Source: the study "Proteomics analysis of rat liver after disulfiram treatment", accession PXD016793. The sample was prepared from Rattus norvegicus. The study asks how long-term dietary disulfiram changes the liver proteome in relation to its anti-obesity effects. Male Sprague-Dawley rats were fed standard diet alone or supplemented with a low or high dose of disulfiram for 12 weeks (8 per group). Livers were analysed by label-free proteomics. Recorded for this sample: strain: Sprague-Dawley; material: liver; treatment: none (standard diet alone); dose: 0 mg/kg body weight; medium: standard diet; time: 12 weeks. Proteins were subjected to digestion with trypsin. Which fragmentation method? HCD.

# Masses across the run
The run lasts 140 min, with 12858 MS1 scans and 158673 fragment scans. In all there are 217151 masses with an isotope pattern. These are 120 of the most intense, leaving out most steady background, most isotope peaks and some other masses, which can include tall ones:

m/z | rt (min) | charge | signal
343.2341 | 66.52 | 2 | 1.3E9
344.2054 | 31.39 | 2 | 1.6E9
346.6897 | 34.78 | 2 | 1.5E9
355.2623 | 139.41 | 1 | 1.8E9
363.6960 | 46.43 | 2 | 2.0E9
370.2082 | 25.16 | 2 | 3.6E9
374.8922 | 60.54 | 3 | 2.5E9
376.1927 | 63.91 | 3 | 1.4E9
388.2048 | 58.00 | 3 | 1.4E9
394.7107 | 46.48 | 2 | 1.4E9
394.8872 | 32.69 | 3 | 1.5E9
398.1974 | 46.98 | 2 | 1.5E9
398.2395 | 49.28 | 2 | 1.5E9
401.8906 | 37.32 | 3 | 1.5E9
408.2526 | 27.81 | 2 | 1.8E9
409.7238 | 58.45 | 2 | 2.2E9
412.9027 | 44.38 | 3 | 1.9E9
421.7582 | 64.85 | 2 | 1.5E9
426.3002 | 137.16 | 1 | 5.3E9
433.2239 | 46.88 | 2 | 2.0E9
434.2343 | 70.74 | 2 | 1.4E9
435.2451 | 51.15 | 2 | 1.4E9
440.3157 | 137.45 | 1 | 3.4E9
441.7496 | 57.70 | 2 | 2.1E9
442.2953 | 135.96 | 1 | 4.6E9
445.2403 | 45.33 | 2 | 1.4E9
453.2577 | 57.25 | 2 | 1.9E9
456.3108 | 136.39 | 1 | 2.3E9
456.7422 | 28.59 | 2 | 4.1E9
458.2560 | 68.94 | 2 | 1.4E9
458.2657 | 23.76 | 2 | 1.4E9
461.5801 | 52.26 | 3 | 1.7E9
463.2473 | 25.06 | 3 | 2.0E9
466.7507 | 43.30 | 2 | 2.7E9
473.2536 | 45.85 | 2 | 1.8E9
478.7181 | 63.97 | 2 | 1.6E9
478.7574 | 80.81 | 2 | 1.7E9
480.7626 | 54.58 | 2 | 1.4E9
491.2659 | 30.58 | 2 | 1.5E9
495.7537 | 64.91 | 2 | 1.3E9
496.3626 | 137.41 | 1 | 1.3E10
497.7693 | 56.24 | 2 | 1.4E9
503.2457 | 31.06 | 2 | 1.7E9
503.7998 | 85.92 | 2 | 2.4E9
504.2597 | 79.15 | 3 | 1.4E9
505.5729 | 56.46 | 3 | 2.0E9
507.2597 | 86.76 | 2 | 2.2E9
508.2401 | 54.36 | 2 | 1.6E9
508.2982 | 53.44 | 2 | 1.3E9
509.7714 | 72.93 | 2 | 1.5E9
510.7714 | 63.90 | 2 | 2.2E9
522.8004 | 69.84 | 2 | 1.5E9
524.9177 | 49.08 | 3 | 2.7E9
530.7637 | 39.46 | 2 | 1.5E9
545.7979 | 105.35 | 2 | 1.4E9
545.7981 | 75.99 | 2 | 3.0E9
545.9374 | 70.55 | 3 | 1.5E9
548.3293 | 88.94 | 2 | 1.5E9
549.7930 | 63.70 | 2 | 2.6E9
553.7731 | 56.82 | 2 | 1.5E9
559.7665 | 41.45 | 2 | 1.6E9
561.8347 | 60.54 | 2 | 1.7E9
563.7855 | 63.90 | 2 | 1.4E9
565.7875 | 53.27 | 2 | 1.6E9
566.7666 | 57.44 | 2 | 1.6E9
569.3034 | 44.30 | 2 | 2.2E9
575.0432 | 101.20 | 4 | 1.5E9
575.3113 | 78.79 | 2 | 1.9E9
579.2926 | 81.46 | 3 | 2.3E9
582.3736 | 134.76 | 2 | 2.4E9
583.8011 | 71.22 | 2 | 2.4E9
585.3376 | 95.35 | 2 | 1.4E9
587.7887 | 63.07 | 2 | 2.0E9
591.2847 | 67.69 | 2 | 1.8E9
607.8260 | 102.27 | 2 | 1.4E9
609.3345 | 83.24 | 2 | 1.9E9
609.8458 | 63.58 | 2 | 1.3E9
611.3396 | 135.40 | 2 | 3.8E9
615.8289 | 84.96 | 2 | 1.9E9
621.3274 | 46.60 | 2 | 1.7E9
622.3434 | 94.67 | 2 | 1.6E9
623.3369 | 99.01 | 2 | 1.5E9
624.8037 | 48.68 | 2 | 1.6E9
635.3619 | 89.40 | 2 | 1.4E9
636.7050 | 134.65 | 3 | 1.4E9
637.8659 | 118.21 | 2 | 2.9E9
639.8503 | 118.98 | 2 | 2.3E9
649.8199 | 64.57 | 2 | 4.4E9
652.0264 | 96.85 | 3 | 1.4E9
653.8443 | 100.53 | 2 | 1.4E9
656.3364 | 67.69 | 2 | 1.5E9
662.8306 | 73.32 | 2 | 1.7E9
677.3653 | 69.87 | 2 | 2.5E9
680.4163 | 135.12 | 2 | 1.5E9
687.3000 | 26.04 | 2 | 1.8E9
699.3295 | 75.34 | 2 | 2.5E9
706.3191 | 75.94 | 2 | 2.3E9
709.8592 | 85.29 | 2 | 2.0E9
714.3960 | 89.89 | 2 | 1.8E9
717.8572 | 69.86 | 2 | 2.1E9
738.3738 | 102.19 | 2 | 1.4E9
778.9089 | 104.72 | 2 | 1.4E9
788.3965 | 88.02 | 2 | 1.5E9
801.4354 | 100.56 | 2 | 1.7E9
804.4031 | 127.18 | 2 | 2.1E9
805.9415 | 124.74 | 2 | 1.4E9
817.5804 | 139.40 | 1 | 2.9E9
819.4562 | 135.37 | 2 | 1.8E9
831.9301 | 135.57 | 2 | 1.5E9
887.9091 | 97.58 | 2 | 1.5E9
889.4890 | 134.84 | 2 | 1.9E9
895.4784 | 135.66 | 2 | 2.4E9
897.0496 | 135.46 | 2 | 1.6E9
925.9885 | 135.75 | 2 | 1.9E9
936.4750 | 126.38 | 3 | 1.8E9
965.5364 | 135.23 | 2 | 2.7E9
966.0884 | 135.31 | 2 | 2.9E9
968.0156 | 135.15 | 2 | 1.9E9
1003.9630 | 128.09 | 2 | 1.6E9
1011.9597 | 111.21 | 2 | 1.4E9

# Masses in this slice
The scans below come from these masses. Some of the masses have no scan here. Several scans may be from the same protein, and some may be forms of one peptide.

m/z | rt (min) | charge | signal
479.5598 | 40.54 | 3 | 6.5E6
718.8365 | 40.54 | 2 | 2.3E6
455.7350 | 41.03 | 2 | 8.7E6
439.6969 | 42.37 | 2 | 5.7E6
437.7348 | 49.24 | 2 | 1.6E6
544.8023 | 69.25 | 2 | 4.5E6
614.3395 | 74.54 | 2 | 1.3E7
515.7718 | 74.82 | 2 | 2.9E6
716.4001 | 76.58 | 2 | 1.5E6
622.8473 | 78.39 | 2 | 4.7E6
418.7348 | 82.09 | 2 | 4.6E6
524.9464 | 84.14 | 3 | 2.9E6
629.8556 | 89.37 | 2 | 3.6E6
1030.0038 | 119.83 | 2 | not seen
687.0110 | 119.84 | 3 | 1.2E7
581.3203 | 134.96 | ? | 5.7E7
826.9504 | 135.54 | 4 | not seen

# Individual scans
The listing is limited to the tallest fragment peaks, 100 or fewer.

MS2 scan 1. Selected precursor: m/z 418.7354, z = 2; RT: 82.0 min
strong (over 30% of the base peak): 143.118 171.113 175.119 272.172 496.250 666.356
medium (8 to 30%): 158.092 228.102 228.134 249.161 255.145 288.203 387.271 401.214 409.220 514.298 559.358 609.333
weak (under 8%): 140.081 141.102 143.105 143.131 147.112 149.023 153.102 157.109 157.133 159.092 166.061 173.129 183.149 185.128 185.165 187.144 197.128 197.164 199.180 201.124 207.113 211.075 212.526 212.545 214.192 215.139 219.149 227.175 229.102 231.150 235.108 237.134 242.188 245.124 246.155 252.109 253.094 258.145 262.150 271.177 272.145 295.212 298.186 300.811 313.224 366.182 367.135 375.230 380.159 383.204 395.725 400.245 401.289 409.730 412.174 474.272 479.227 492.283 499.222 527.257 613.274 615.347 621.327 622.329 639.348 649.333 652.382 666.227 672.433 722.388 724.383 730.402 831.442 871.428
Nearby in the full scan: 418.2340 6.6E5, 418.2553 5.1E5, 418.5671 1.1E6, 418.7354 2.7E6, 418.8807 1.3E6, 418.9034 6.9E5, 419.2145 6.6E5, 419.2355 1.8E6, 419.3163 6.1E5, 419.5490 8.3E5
Assignment: GLGISFSR
Est. probability: 99%
Could also be: none close
Protein: Cytochrome P450 2C12, female-specific (Cyp2c12, P11510)
Matched peaks: 175.12 -> y1+, 262.15 -> y2+, 409.22 -> y3+, 496.25 -> y4+, 609.33 -> y5+, 666.36 -> y6+, 171.11 -> b2+, 228.13 -> b3+, 157.11 -> y1-H2O+, 158.09 -> y1-NH3+, 245.12 -> y2-NH3+, 479.23 -> y4-NH3+, 649.33 -> y6-NH3+, 153.10 -> b2-H2O+, 143.12 -> a2+, 409.73 -> prec-H2O++, 173.13 -> int. IS-CO, 201.12 -> int. IS, 207.11 -> int. SF-CO, 235.11 -> int. SF, 258.15 -> int. GIS
Further peaks fit a co-eluting peptide: KIYSFTLEPR, 3+, precursor 418.57. Ions: 242.19 -> b2+, 272.17 -> y2+, 401.21 -> y3+, 492.28 -> b4+, 514.30 -> y4+, 615.35 -> y5+, 639.35 -> b5+

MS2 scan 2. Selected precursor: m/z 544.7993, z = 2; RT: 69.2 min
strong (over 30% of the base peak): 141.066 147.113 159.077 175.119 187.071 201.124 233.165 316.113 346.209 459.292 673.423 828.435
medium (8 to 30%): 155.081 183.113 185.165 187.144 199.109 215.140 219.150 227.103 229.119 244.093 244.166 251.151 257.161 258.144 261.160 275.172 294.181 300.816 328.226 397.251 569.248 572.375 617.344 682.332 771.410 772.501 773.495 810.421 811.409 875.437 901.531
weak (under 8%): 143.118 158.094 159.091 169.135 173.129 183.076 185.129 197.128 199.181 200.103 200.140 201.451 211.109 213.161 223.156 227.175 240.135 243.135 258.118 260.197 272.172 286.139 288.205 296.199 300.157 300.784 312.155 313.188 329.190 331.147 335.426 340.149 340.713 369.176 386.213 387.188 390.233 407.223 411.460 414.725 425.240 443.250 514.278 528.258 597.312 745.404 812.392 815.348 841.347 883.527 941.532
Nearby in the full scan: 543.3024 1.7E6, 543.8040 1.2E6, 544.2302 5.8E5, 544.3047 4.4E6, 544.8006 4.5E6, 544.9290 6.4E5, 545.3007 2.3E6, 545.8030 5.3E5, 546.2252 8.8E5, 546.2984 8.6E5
Assignment: FIGPGGYHLK
Est. probability: 99%
Could also be: none close
Protein: Polyribonucleotide nucleotidyltransferase 1, mitochondrial (Pnpt1, G3V6G7)
Matched peaks: 147.11 -> y1+, 260.20 -> y2+, 397.25 -> y3+, 617.34 -> y5+, 771.41 -> y7+, 386.21 -> y7++, 828.44 -> y8+, 414.73 -> y8++, 941.53 -> y9+, 261.16 -> b2+, 811.41 -> y8-NH3+, 233.17 -> a2+

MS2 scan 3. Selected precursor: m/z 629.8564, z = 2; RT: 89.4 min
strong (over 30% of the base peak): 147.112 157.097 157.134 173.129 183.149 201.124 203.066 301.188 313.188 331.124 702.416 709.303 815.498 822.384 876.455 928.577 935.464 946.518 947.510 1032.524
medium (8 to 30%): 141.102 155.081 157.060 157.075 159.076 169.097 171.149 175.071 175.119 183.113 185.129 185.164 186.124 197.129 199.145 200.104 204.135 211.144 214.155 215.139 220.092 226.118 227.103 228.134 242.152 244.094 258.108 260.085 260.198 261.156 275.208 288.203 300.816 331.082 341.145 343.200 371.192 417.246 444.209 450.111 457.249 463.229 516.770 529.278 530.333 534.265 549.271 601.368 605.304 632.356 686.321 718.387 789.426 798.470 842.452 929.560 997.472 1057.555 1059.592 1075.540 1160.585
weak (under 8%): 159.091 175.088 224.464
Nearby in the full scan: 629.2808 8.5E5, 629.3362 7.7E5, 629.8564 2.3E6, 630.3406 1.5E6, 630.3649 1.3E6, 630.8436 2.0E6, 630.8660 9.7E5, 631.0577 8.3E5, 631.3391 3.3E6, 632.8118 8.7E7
Assignment: SDQIITAINGVK
Est. probability: 99%
Could also be: none close
Protein: Polyribonucleotide nucleotidyltransferase 1, mitochondrial (Pnpt1, G3V6G7)
Matched peaks: 147.11 -> y1+, 417.25 -> y4+, 530.33 -> y5+, 601.37 -> y6+, 301.19 -> y6++, 702.42 -> y7+, 815.50 -> y8+, 928.58 -> y9+, 203.07 -> b2+, 331.12 -> b3+, 444.21 -> b4+, 842.45 -> b8+, 343.20 -> y7-NH3++, 798.47 -> y8-NH3+, 175.07 -> a2+

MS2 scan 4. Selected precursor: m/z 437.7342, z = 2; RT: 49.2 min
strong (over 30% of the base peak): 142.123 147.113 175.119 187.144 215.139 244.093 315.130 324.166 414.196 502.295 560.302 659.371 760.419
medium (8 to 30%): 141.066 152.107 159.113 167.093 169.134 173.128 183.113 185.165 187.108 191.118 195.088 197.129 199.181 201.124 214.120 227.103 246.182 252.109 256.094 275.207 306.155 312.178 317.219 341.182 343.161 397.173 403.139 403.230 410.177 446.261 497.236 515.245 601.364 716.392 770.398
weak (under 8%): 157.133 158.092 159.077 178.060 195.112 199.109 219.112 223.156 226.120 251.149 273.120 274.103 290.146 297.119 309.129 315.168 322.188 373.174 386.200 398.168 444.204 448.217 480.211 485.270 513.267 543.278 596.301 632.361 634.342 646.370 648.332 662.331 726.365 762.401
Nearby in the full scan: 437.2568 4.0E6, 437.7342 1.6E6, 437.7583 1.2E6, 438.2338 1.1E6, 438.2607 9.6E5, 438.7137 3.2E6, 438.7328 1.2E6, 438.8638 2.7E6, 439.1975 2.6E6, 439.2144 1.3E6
Assignment: GTDVVLDR
Est. probability: 99%
Could also be: none close
Protein: Intracellular hyaluronan-binding protein 4 (Habp4, A1L1K8)
Matched peaks: 175.12 -> y1+, 290.15 -> y2+, 403.23 -> y3+, 502.30 -> y4+, 601.36 -> y5+, 716.39 -> y6+, 159.08 -> b2+, 274.10 -> b3+, 373.17 -> b4+, 158.09 -> y1-NH3+, 273.12 -> y2-NH3+, 386.20 -> y3-NH3+, 485.27 -> y4-NH3+, 141.07 -> b2-H2O+, 256.09 -> b3-H2O+

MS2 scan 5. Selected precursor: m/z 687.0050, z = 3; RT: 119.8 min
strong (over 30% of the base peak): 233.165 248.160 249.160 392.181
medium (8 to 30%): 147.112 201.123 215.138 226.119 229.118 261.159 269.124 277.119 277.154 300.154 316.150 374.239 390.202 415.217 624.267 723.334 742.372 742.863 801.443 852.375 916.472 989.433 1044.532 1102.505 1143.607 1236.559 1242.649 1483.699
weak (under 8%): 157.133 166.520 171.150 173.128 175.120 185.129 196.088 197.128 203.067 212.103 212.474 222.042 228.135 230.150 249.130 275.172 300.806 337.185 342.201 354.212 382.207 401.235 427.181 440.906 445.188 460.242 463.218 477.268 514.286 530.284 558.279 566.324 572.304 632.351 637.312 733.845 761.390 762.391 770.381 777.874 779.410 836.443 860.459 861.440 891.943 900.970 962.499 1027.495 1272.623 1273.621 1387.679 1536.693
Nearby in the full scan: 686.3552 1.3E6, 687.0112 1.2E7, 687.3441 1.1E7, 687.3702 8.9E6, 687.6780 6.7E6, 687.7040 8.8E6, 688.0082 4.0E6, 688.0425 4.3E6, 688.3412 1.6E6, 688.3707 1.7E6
Assignment: YIDLAPNGLLHEVTC(+57.02)DTK
Est. probability: 90%
Could also be: none close
Protein: Cytochrome P450 2C12, female-specific (Cyp2c12, P11510)
Matched peaks: 147.11 -> y1+, 248.16 -> y2+, 624.27 -> y5+, 723.33 -> y6+, 852.38 -> y7+, 989.43 -> y8+, 1102.51 -> y9+, 1272.62 -> y11+, 1483.70 -> y13+, 742.37 -> y13++, 777.87 -> y14++, 891.94 -> y16++, 277.15 -> b2+, 392.18 -> b3+, 230.15 -> y2-H2O+, 733.85 -> y13-NH3++, 770.38 -> b7-NH3+, 249.16 -> a2+, 269.12 -> int. PNG, 300.15 -> int. DLA, 342.20 -> int. IDL, 382.21 -> int. PNGL, 632.35 -> int. PNGLLH, 1273.62 -> y11+ isotope
Further peaks fit a co-eluting peptide: LFEISDIVVQDPSKDVGAK, 3+, precursor 687.37. Ions: 261.16 -> b2+, 275.17 -> y3+, 374.24 -> y4+, 390.20 -> b3+, 801.44 -> y8+, 916.47 -> y9+, 1044.53 -> y10+

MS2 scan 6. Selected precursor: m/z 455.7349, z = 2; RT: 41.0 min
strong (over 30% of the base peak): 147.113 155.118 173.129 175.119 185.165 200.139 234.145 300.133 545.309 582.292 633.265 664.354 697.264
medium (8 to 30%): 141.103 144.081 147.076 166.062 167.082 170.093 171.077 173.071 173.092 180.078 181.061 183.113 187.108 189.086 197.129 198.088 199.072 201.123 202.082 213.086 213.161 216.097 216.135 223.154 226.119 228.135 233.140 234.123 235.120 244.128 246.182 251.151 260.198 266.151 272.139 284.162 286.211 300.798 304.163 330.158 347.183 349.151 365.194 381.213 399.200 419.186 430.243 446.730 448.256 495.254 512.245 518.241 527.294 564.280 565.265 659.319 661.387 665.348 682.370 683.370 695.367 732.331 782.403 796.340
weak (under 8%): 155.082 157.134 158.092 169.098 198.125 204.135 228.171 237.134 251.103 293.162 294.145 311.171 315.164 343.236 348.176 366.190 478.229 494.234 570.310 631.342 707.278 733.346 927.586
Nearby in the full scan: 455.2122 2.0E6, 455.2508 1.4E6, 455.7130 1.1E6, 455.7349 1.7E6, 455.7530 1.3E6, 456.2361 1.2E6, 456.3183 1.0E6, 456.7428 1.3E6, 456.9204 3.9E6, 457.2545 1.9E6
Assignment: QSISNFSK
Est. probability: 99%
Could also be: none close
Protein: Cytochrome P450 2C12, female-specific (Cyp2c12, P11510)
Matched peaks: 147.11 -> y1+, 234.15 -> y2+, 381.21 -> y3+, 495.25 -> y4+, 582.29 -> y5+, 695.37 -> y6+, 782.40 -> y7+, 216.10 -> b2+, 216.14 -> y2-H2O+, 478.23 -> y4-NH3+, 564.28 -> y5-H2O+, 565.27 -> y5-NH3+, 198.09 -> b2-H2O+, 199.07 -> b2-NH3+, 311.17 -> b3-H2O+, 512.25 -> b5-H2O+, 659.32 -> b6-H2O+, 446.73 -> prec-H2O++, 315.16 -> int. ISN, 349.15 -> int. SNF

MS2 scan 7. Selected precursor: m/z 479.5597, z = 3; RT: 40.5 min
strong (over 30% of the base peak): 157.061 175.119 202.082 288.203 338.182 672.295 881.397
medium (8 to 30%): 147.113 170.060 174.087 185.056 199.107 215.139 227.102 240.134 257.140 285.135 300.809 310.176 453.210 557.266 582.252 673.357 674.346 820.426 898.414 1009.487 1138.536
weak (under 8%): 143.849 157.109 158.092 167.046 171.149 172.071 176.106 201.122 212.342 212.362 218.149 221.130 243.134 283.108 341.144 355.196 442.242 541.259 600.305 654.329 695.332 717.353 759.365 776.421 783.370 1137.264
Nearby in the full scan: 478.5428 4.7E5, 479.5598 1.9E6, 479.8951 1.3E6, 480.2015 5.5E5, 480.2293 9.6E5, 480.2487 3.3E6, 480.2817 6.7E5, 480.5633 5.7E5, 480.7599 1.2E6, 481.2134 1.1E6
Assignment: SNPEKGEIEDYR
Est. probability: 99%
Could also be: none close
Protein: Polyribonucleotide nucleotidyltransferase 1, mitochondrial (Pnpt1, G3V6G7)
Matched peaks: 175.12 -> y1+, 338.18 -> y2+, 453.21 -> y3+, 582.25 -> y4+, 695.33 -> y5+, 881.40 -> y7+, 1009.49 -> y8+, 1138.54 -> y9+, 202.08 -> b2+, 157.11 -> y1-H2O+, 158.09 -> y1-NH3+, 185.06 -> b2-NH3+, 174.09 -> a2+, 341.14 -> int. NPE, 355.20 -> int. PEK, 541.26 -> int. PEKGE

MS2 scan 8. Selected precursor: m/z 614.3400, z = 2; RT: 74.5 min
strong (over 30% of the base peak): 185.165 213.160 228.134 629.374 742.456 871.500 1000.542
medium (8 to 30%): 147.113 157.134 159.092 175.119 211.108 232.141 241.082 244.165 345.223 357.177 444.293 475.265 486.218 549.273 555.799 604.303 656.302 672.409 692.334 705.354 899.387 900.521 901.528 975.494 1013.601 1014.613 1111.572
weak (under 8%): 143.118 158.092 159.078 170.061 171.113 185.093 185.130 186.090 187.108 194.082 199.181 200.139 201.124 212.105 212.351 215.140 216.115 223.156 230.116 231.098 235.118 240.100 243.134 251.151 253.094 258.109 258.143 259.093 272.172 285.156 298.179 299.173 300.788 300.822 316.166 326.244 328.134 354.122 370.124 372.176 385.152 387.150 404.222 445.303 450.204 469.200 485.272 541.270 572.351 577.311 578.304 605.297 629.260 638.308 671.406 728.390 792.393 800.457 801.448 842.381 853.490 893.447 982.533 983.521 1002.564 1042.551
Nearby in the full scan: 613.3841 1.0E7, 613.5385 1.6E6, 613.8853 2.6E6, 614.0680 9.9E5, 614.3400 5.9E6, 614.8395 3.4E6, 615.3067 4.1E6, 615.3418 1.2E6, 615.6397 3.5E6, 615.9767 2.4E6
Assignment: VQEEIGQVIGR
Est. probability: 99%
Could also be: none close
Protein: Cytochrome P450 2C12, female-specific (Cyp2c12, P11510)
Matched peaks: 175.12 -> y1+, 232.14 -> y2+, 345.22 -> y3+, 444.29 -> y4+, 572.35 -> y5+, 629.37 -> y6+, 742.46 -> y7+, 871.50 -> y8+, 1000.54 -> y9+, 228.13 -> b2+, 357.18 -> b3+, 486.22 -> b4+, 158.09 -> y1-NH3+, 853.49 -> y8-H2O+, 982.53 -> y9-H2O+, 983.52 -> y9-NH3+, 1111.57 -> y10-NH3+, 555.80 -> y10-H2O++, 211.11 -> b2-NH3+, 638.31 -> b6-H2O+, 200.14 -> a2+, 143.12 -> int. IG-CO, 171.11 -> int. IG, 185.17 -> int. VI-CO, 213.16 -> int. VI, 215.14 -> int. EI-CO, 230.12 -> int. QE-CO, 231.10 -> int. EE-CO, 240.10 -> int. QE-H2O, 241.08 -> int. EE-H2O, 243.13 -> int. EI, 258.11 -> int. QE, 259.09 -> int. EE, 285.16 -> int. GQV, 299.17 -> int. IGQ, 372.18 -> int. EEI, 387.15 -> int. QEE

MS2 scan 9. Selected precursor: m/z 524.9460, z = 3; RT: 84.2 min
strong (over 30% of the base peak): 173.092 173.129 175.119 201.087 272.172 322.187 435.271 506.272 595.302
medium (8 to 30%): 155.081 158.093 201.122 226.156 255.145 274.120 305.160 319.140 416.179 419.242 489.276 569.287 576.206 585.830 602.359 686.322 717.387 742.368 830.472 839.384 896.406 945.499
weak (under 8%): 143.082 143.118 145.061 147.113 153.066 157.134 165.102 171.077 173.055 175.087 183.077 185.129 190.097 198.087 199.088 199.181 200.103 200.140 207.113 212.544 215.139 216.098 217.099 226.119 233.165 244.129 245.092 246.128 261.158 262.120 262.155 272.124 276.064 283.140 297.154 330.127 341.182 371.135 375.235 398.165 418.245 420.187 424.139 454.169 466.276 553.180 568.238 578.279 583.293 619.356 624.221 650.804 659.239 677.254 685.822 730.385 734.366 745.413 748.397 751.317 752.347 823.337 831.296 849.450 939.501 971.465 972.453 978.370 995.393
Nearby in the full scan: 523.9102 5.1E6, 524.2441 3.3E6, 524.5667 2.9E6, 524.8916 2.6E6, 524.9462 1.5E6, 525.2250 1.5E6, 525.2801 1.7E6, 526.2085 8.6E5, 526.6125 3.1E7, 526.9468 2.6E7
Assignment: SLSDPKDIDINSIR
Est. probability: 99%
Could also be: none close
Protein: Cytochrome P450 2C12, female-specific (Cyp2c12, P11510)
Matched peaks: 175.12 -> y1+, 375.24 -> y3+, 489.28 -> y4+, 602.36 -> y5+, 717.39 -> y6+, 830.47 -> y7+, 945.50 -> y8+, 585.83 -> y10++, 201.12 -> b2+, 971.47 -> b9+, 158.09 -> y1-NH3+, 173.13 -> a2+, 341.18 -> int. DPK

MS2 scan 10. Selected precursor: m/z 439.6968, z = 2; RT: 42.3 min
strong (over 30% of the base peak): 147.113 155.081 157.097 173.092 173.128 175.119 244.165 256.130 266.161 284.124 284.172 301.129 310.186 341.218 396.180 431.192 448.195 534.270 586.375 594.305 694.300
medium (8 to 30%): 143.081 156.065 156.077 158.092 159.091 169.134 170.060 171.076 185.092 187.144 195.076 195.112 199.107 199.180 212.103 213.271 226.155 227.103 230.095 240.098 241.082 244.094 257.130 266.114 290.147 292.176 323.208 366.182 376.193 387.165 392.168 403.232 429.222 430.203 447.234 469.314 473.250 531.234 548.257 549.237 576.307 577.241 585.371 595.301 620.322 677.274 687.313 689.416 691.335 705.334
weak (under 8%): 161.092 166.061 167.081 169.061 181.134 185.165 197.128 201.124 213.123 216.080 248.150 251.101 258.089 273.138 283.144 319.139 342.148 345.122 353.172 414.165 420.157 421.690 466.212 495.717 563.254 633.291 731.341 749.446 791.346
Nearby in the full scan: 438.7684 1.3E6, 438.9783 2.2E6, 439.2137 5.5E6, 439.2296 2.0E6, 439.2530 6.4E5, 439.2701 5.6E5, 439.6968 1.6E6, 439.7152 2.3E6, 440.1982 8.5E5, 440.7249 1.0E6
Assignment: SPC(+57.02)MLDR
Est. probability: 99%
Could also be: none close
Protein: Cytochrome P450 2C12, female-specific (Cyp2c12, P11510)
Matched peaks: 175.12 -> y1+, 290.15 -> y2+, 403.23 -> y3+, 534.27 -> y4+, 694.30 -> y5+, 791.35 -> y6+, 396.18 -> y6++, 185.09 -> b2+, 345.12 -> b3+, 158.09 -> y1-NH3+, 677.27 -> y5-NH3+, 167.08 -> b2-H2O+, 157.10 -> a2+

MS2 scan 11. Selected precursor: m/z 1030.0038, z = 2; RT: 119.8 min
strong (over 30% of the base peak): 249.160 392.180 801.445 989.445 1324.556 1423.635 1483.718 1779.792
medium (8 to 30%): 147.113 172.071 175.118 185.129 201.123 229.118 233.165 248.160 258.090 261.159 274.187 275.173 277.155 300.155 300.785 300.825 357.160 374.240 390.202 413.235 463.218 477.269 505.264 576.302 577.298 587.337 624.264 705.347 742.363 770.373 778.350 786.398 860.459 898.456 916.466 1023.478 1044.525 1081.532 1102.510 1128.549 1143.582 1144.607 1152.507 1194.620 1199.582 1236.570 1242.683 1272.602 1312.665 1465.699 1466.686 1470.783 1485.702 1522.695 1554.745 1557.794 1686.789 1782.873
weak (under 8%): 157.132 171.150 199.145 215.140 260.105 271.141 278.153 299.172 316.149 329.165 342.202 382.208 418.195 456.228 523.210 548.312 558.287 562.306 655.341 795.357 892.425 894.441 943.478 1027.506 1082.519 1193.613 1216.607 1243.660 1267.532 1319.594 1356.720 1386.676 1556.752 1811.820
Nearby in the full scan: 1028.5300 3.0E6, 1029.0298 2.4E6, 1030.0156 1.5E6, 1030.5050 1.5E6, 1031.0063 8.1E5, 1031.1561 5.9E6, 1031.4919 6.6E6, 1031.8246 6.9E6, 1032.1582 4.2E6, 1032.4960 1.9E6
The same neutral mass as scan 5, in a different charge state and at about the same time. Recurring here: that scan's b3+, y1+, y2+, y5+, y8+, y9+, y13+ and y13++.
Assignment: YIDLAPNGLLHEVTC(+57.02)DTK
Est. probability: 90%
Could also be: none close
Protein: Cytochrome P450 2C12, female-specific (Cyp2c12, P11510)
Matched peaks: 147.11 -> y1+, 248.16 -> y2+, 523.21 -> y4+, 624.26 -> y5+, 989.45 -> y8+, 1102.51 -> y9+, 1386.68 -> y12+, 1483.72 -> y13+, 742.36 -> y13++, 1554.75 -> y14+, 1782.87 -> y16+, 277.16 -> b2+, 392.18 -> b3+, 505.26 -> b4+, 576.30 -> b5+, 1465.70 -> y13-H2O+, 1466.69 -> y13-NH3+, 558.29 -> b5-H2O+, 655.34 -> b6-H2O+, 770.37 -> b7-NH3+, 249.16 -> a2+, 477.27 -> a4+, 300.16 -> int. DLA, 342.20 -> int. IDL, 382.21 -> int. PNGL, 413.24 -> int. IDLA
Further peaks fit a co-eluting peptide: LFEISDIVVQDPSKDVGAK, 2+, precursor 1030.55. Ions: 261.16 -> b2+, 275.17 -> y3+, 374.24 -> y4+, 390.20 -> b3+, 705.35 -> b6+, 801.45 -> y8+, 916.47 -> y9+, 1044.53 -> y10+, 1470.78 -> y14+

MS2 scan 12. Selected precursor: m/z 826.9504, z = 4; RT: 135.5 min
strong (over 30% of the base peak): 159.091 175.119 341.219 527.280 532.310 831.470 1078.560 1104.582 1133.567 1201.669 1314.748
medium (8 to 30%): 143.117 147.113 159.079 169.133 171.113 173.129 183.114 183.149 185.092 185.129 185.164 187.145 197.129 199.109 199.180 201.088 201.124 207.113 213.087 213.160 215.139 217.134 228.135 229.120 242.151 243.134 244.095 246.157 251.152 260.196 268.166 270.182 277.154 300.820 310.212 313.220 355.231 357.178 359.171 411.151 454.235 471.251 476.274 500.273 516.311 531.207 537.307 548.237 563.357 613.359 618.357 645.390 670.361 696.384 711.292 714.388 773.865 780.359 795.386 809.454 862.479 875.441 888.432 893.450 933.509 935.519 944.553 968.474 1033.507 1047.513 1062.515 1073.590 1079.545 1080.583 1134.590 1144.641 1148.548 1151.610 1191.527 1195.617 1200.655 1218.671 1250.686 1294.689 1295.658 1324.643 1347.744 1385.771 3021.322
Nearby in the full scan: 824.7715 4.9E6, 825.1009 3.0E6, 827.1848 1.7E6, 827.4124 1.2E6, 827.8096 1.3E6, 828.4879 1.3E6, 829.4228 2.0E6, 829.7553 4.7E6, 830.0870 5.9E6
Assignment: none found

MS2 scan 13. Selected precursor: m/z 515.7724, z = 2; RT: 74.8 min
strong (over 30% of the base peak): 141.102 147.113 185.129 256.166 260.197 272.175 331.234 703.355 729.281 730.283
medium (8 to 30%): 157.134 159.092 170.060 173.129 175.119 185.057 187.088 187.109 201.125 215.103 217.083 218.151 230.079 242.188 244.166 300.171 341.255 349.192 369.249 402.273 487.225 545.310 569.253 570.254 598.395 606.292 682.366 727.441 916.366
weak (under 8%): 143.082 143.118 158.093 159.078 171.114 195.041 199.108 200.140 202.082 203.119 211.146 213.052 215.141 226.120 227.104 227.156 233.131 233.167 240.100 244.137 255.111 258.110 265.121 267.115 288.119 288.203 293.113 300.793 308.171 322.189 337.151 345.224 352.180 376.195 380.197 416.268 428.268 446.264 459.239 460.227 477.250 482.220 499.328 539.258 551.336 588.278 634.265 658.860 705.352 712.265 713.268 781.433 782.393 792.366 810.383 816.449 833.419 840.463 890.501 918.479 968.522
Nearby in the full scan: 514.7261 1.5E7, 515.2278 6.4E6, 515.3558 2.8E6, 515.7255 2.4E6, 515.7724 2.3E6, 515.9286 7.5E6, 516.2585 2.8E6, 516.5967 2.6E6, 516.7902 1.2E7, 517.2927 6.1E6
Assignment: DVLPSC(+57.02)AIR
Est. probability: 90%
Could also be: none close
Protein: Peptidoglycan recognition protein 2 (Pglyrp2, M0R485)
Matched peaks: 175.12 -> y1+, 288.20 -> y2+, 703.36 -> y6+, 352.18 -> y6++, 816.45 -> y7+, 215.10 -> b2+, 158.09 -> y1-NH3+, 187.11 -> a2+

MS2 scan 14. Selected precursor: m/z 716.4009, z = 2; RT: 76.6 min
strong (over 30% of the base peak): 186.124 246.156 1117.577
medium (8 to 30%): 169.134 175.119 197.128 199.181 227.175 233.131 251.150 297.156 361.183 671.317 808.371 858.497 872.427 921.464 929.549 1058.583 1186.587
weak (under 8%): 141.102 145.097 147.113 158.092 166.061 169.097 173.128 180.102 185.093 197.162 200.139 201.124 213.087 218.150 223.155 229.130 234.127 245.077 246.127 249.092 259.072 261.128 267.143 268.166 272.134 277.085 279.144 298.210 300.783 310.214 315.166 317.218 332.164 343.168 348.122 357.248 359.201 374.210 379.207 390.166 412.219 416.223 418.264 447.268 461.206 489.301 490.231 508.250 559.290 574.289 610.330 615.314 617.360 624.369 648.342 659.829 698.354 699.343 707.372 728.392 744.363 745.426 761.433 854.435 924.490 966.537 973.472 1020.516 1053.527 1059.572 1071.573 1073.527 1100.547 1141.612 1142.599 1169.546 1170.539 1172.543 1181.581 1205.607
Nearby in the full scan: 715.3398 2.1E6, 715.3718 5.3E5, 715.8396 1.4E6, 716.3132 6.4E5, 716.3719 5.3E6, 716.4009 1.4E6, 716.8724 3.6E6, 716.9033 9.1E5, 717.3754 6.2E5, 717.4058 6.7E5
Assignment: IIM(+15.99)EAIQQATVAK
Est. probability: 99%
Could also be: none close
Protein: Polyribonucleotide nucleotidyltransferase 1, mitochondrial (Pnpt1, G3V6G7)
Matched peaks: 147.11 -> y1+, 218.15 -> y2+, 317.22 -> y3+, 418.26 -> y4+, 489.30 -> y5+, 617.36 -> y6+, 745.43 -> y7+, 858.50 -> y8+, 929.55 -> y9+, 1058.58 -> y10+, 1205.61 -> y11+, 227.18 -> b2+, 374.21 -> b3+, 574.29 -> b5+, 200.14 -> y2-H2O+, 201.12 -> y2-NH3+, 728.39 -> y7-NH3+, 1141.61 -> y11-CH4SO+, 310.21 -> b3-CH4SO+, 199.18 -> a2+
Further peaks fit a co-eluting peptide: IHQIEYAMEAVK, 2+, precursor 716.37. Ions: 251.15 -> b2+, 379.21 -> b3+, 648.34 -> y6+, 1053.53 -> y9+, 1181.58 -> y10+

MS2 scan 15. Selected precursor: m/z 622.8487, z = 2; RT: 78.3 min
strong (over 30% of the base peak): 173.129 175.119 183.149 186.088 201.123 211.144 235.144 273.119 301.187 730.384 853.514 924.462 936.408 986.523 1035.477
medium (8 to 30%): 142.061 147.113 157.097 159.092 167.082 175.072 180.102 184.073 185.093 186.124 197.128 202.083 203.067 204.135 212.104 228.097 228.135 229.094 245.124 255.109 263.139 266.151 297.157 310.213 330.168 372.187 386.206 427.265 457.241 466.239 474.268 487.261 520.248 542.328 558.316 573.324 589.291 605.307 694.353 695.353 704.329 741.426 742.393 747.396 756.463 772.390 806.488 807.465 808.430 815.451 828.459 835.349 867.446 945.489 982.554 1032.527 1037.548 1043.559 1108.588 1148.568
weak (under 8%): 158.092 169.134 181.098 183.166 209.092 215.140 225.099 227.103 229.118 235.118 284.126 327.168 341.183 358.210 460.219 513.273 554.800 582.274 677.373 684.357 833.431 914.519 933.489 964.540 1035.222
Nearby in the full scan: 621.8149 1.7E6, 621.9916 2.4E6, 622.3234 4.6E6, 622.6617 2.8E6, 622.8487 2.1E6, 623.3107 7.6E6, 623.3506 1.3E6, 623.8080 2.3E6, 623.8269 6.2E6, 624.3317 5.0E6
Assignment: VYEPPAQVTLK
Est. probability: 90%
Could also be: none close
Protein: Intercellular adhesion molecule 2 (Icam2, F7F7V6)
Matched peaks: 147.11 -> y1+, 756.46 -> y7+, 853.51 -> y8+, 427.27 -> y8++, 982.55 -> y9+, 263.14 -> b2+, 964.54 -> y9-H2O+, 235.14 -> a2+
Further peaks fit a co-eluting peptide: TVEVLEPEVTK, 2+, precursor 622.34. Ions: 201.12 -> b2+, 330.17 -> b3+, 573.32 -> y5+, 815.45 -> y7+, 914.52 -> y8+, 1043.56 -> y9+

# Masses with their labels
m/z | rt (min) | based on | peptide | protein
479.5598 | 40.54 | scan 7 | SNPEKGEIEDYR | Pnpt1
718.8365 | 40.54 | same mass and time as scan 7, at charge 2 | SNPEKGEIEDYR | Pnpt1
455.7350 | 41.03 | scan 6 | QSISNFSK | Cyp2c12
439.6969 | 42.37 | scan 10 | SPC(+57.02)MLDR | Cyp2c12
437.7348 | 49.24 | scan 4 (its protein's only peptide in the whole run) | GTDVVLDR | Habp4 (rests on one peptide)
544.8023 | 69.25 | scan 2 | FIGPGGYHLK | Pnpt1
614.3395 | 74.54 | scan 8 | VQEEIGQVIGR | Cyp2c12
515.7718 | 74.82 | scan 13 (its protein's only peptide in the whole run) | DVLPSC(+57.02)AIR | Pglyrp2 (rests on one peptide)
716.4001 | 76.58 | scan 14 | IIM(+15.99)EAIQQATVAK | Pnpt1
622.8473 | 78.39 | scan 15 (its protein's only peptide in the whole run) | VYEPPAQVTLK | Icam2 (rests on one peptide)
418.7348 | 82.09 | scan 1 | GLGISFSR | Cyp2c12
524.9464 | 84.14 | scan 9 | SLSDPKDIDINSIR | Cyp2c12
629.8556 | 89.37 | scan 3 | SDQIITAINGVK | Pnpt1
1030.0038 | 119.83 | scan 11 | YIDLAPNGLLHEVTC(+57.02)DTK | Cyp2c12
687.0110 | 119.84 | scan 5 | YIDLAPNGLLHEVTC(+57.02)DTK | Cyp2c12
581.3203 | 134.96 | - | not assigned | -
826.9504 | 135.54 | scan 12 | not assigned | -

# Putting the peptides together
- Scans 1, 5, 6, 8, 9, 10 and 11: 6 peptides of Cytochrome P450 2C12, female-specific (Cyp2c12, P11510). These scans cover residues 52-59, 109-116, 323-333, 336-342, 358-375 and 460-473 of its 490 residues.
- Scans 2, 3, 7 and 14: 4 peptides of Polyribonucleotide nucleotidyltransferase 1, mitochondrial (Pnpt1, G3V6G7). These scans cover residues 408-419, 517-528, 570-582 and 620-629 of its 784 residues.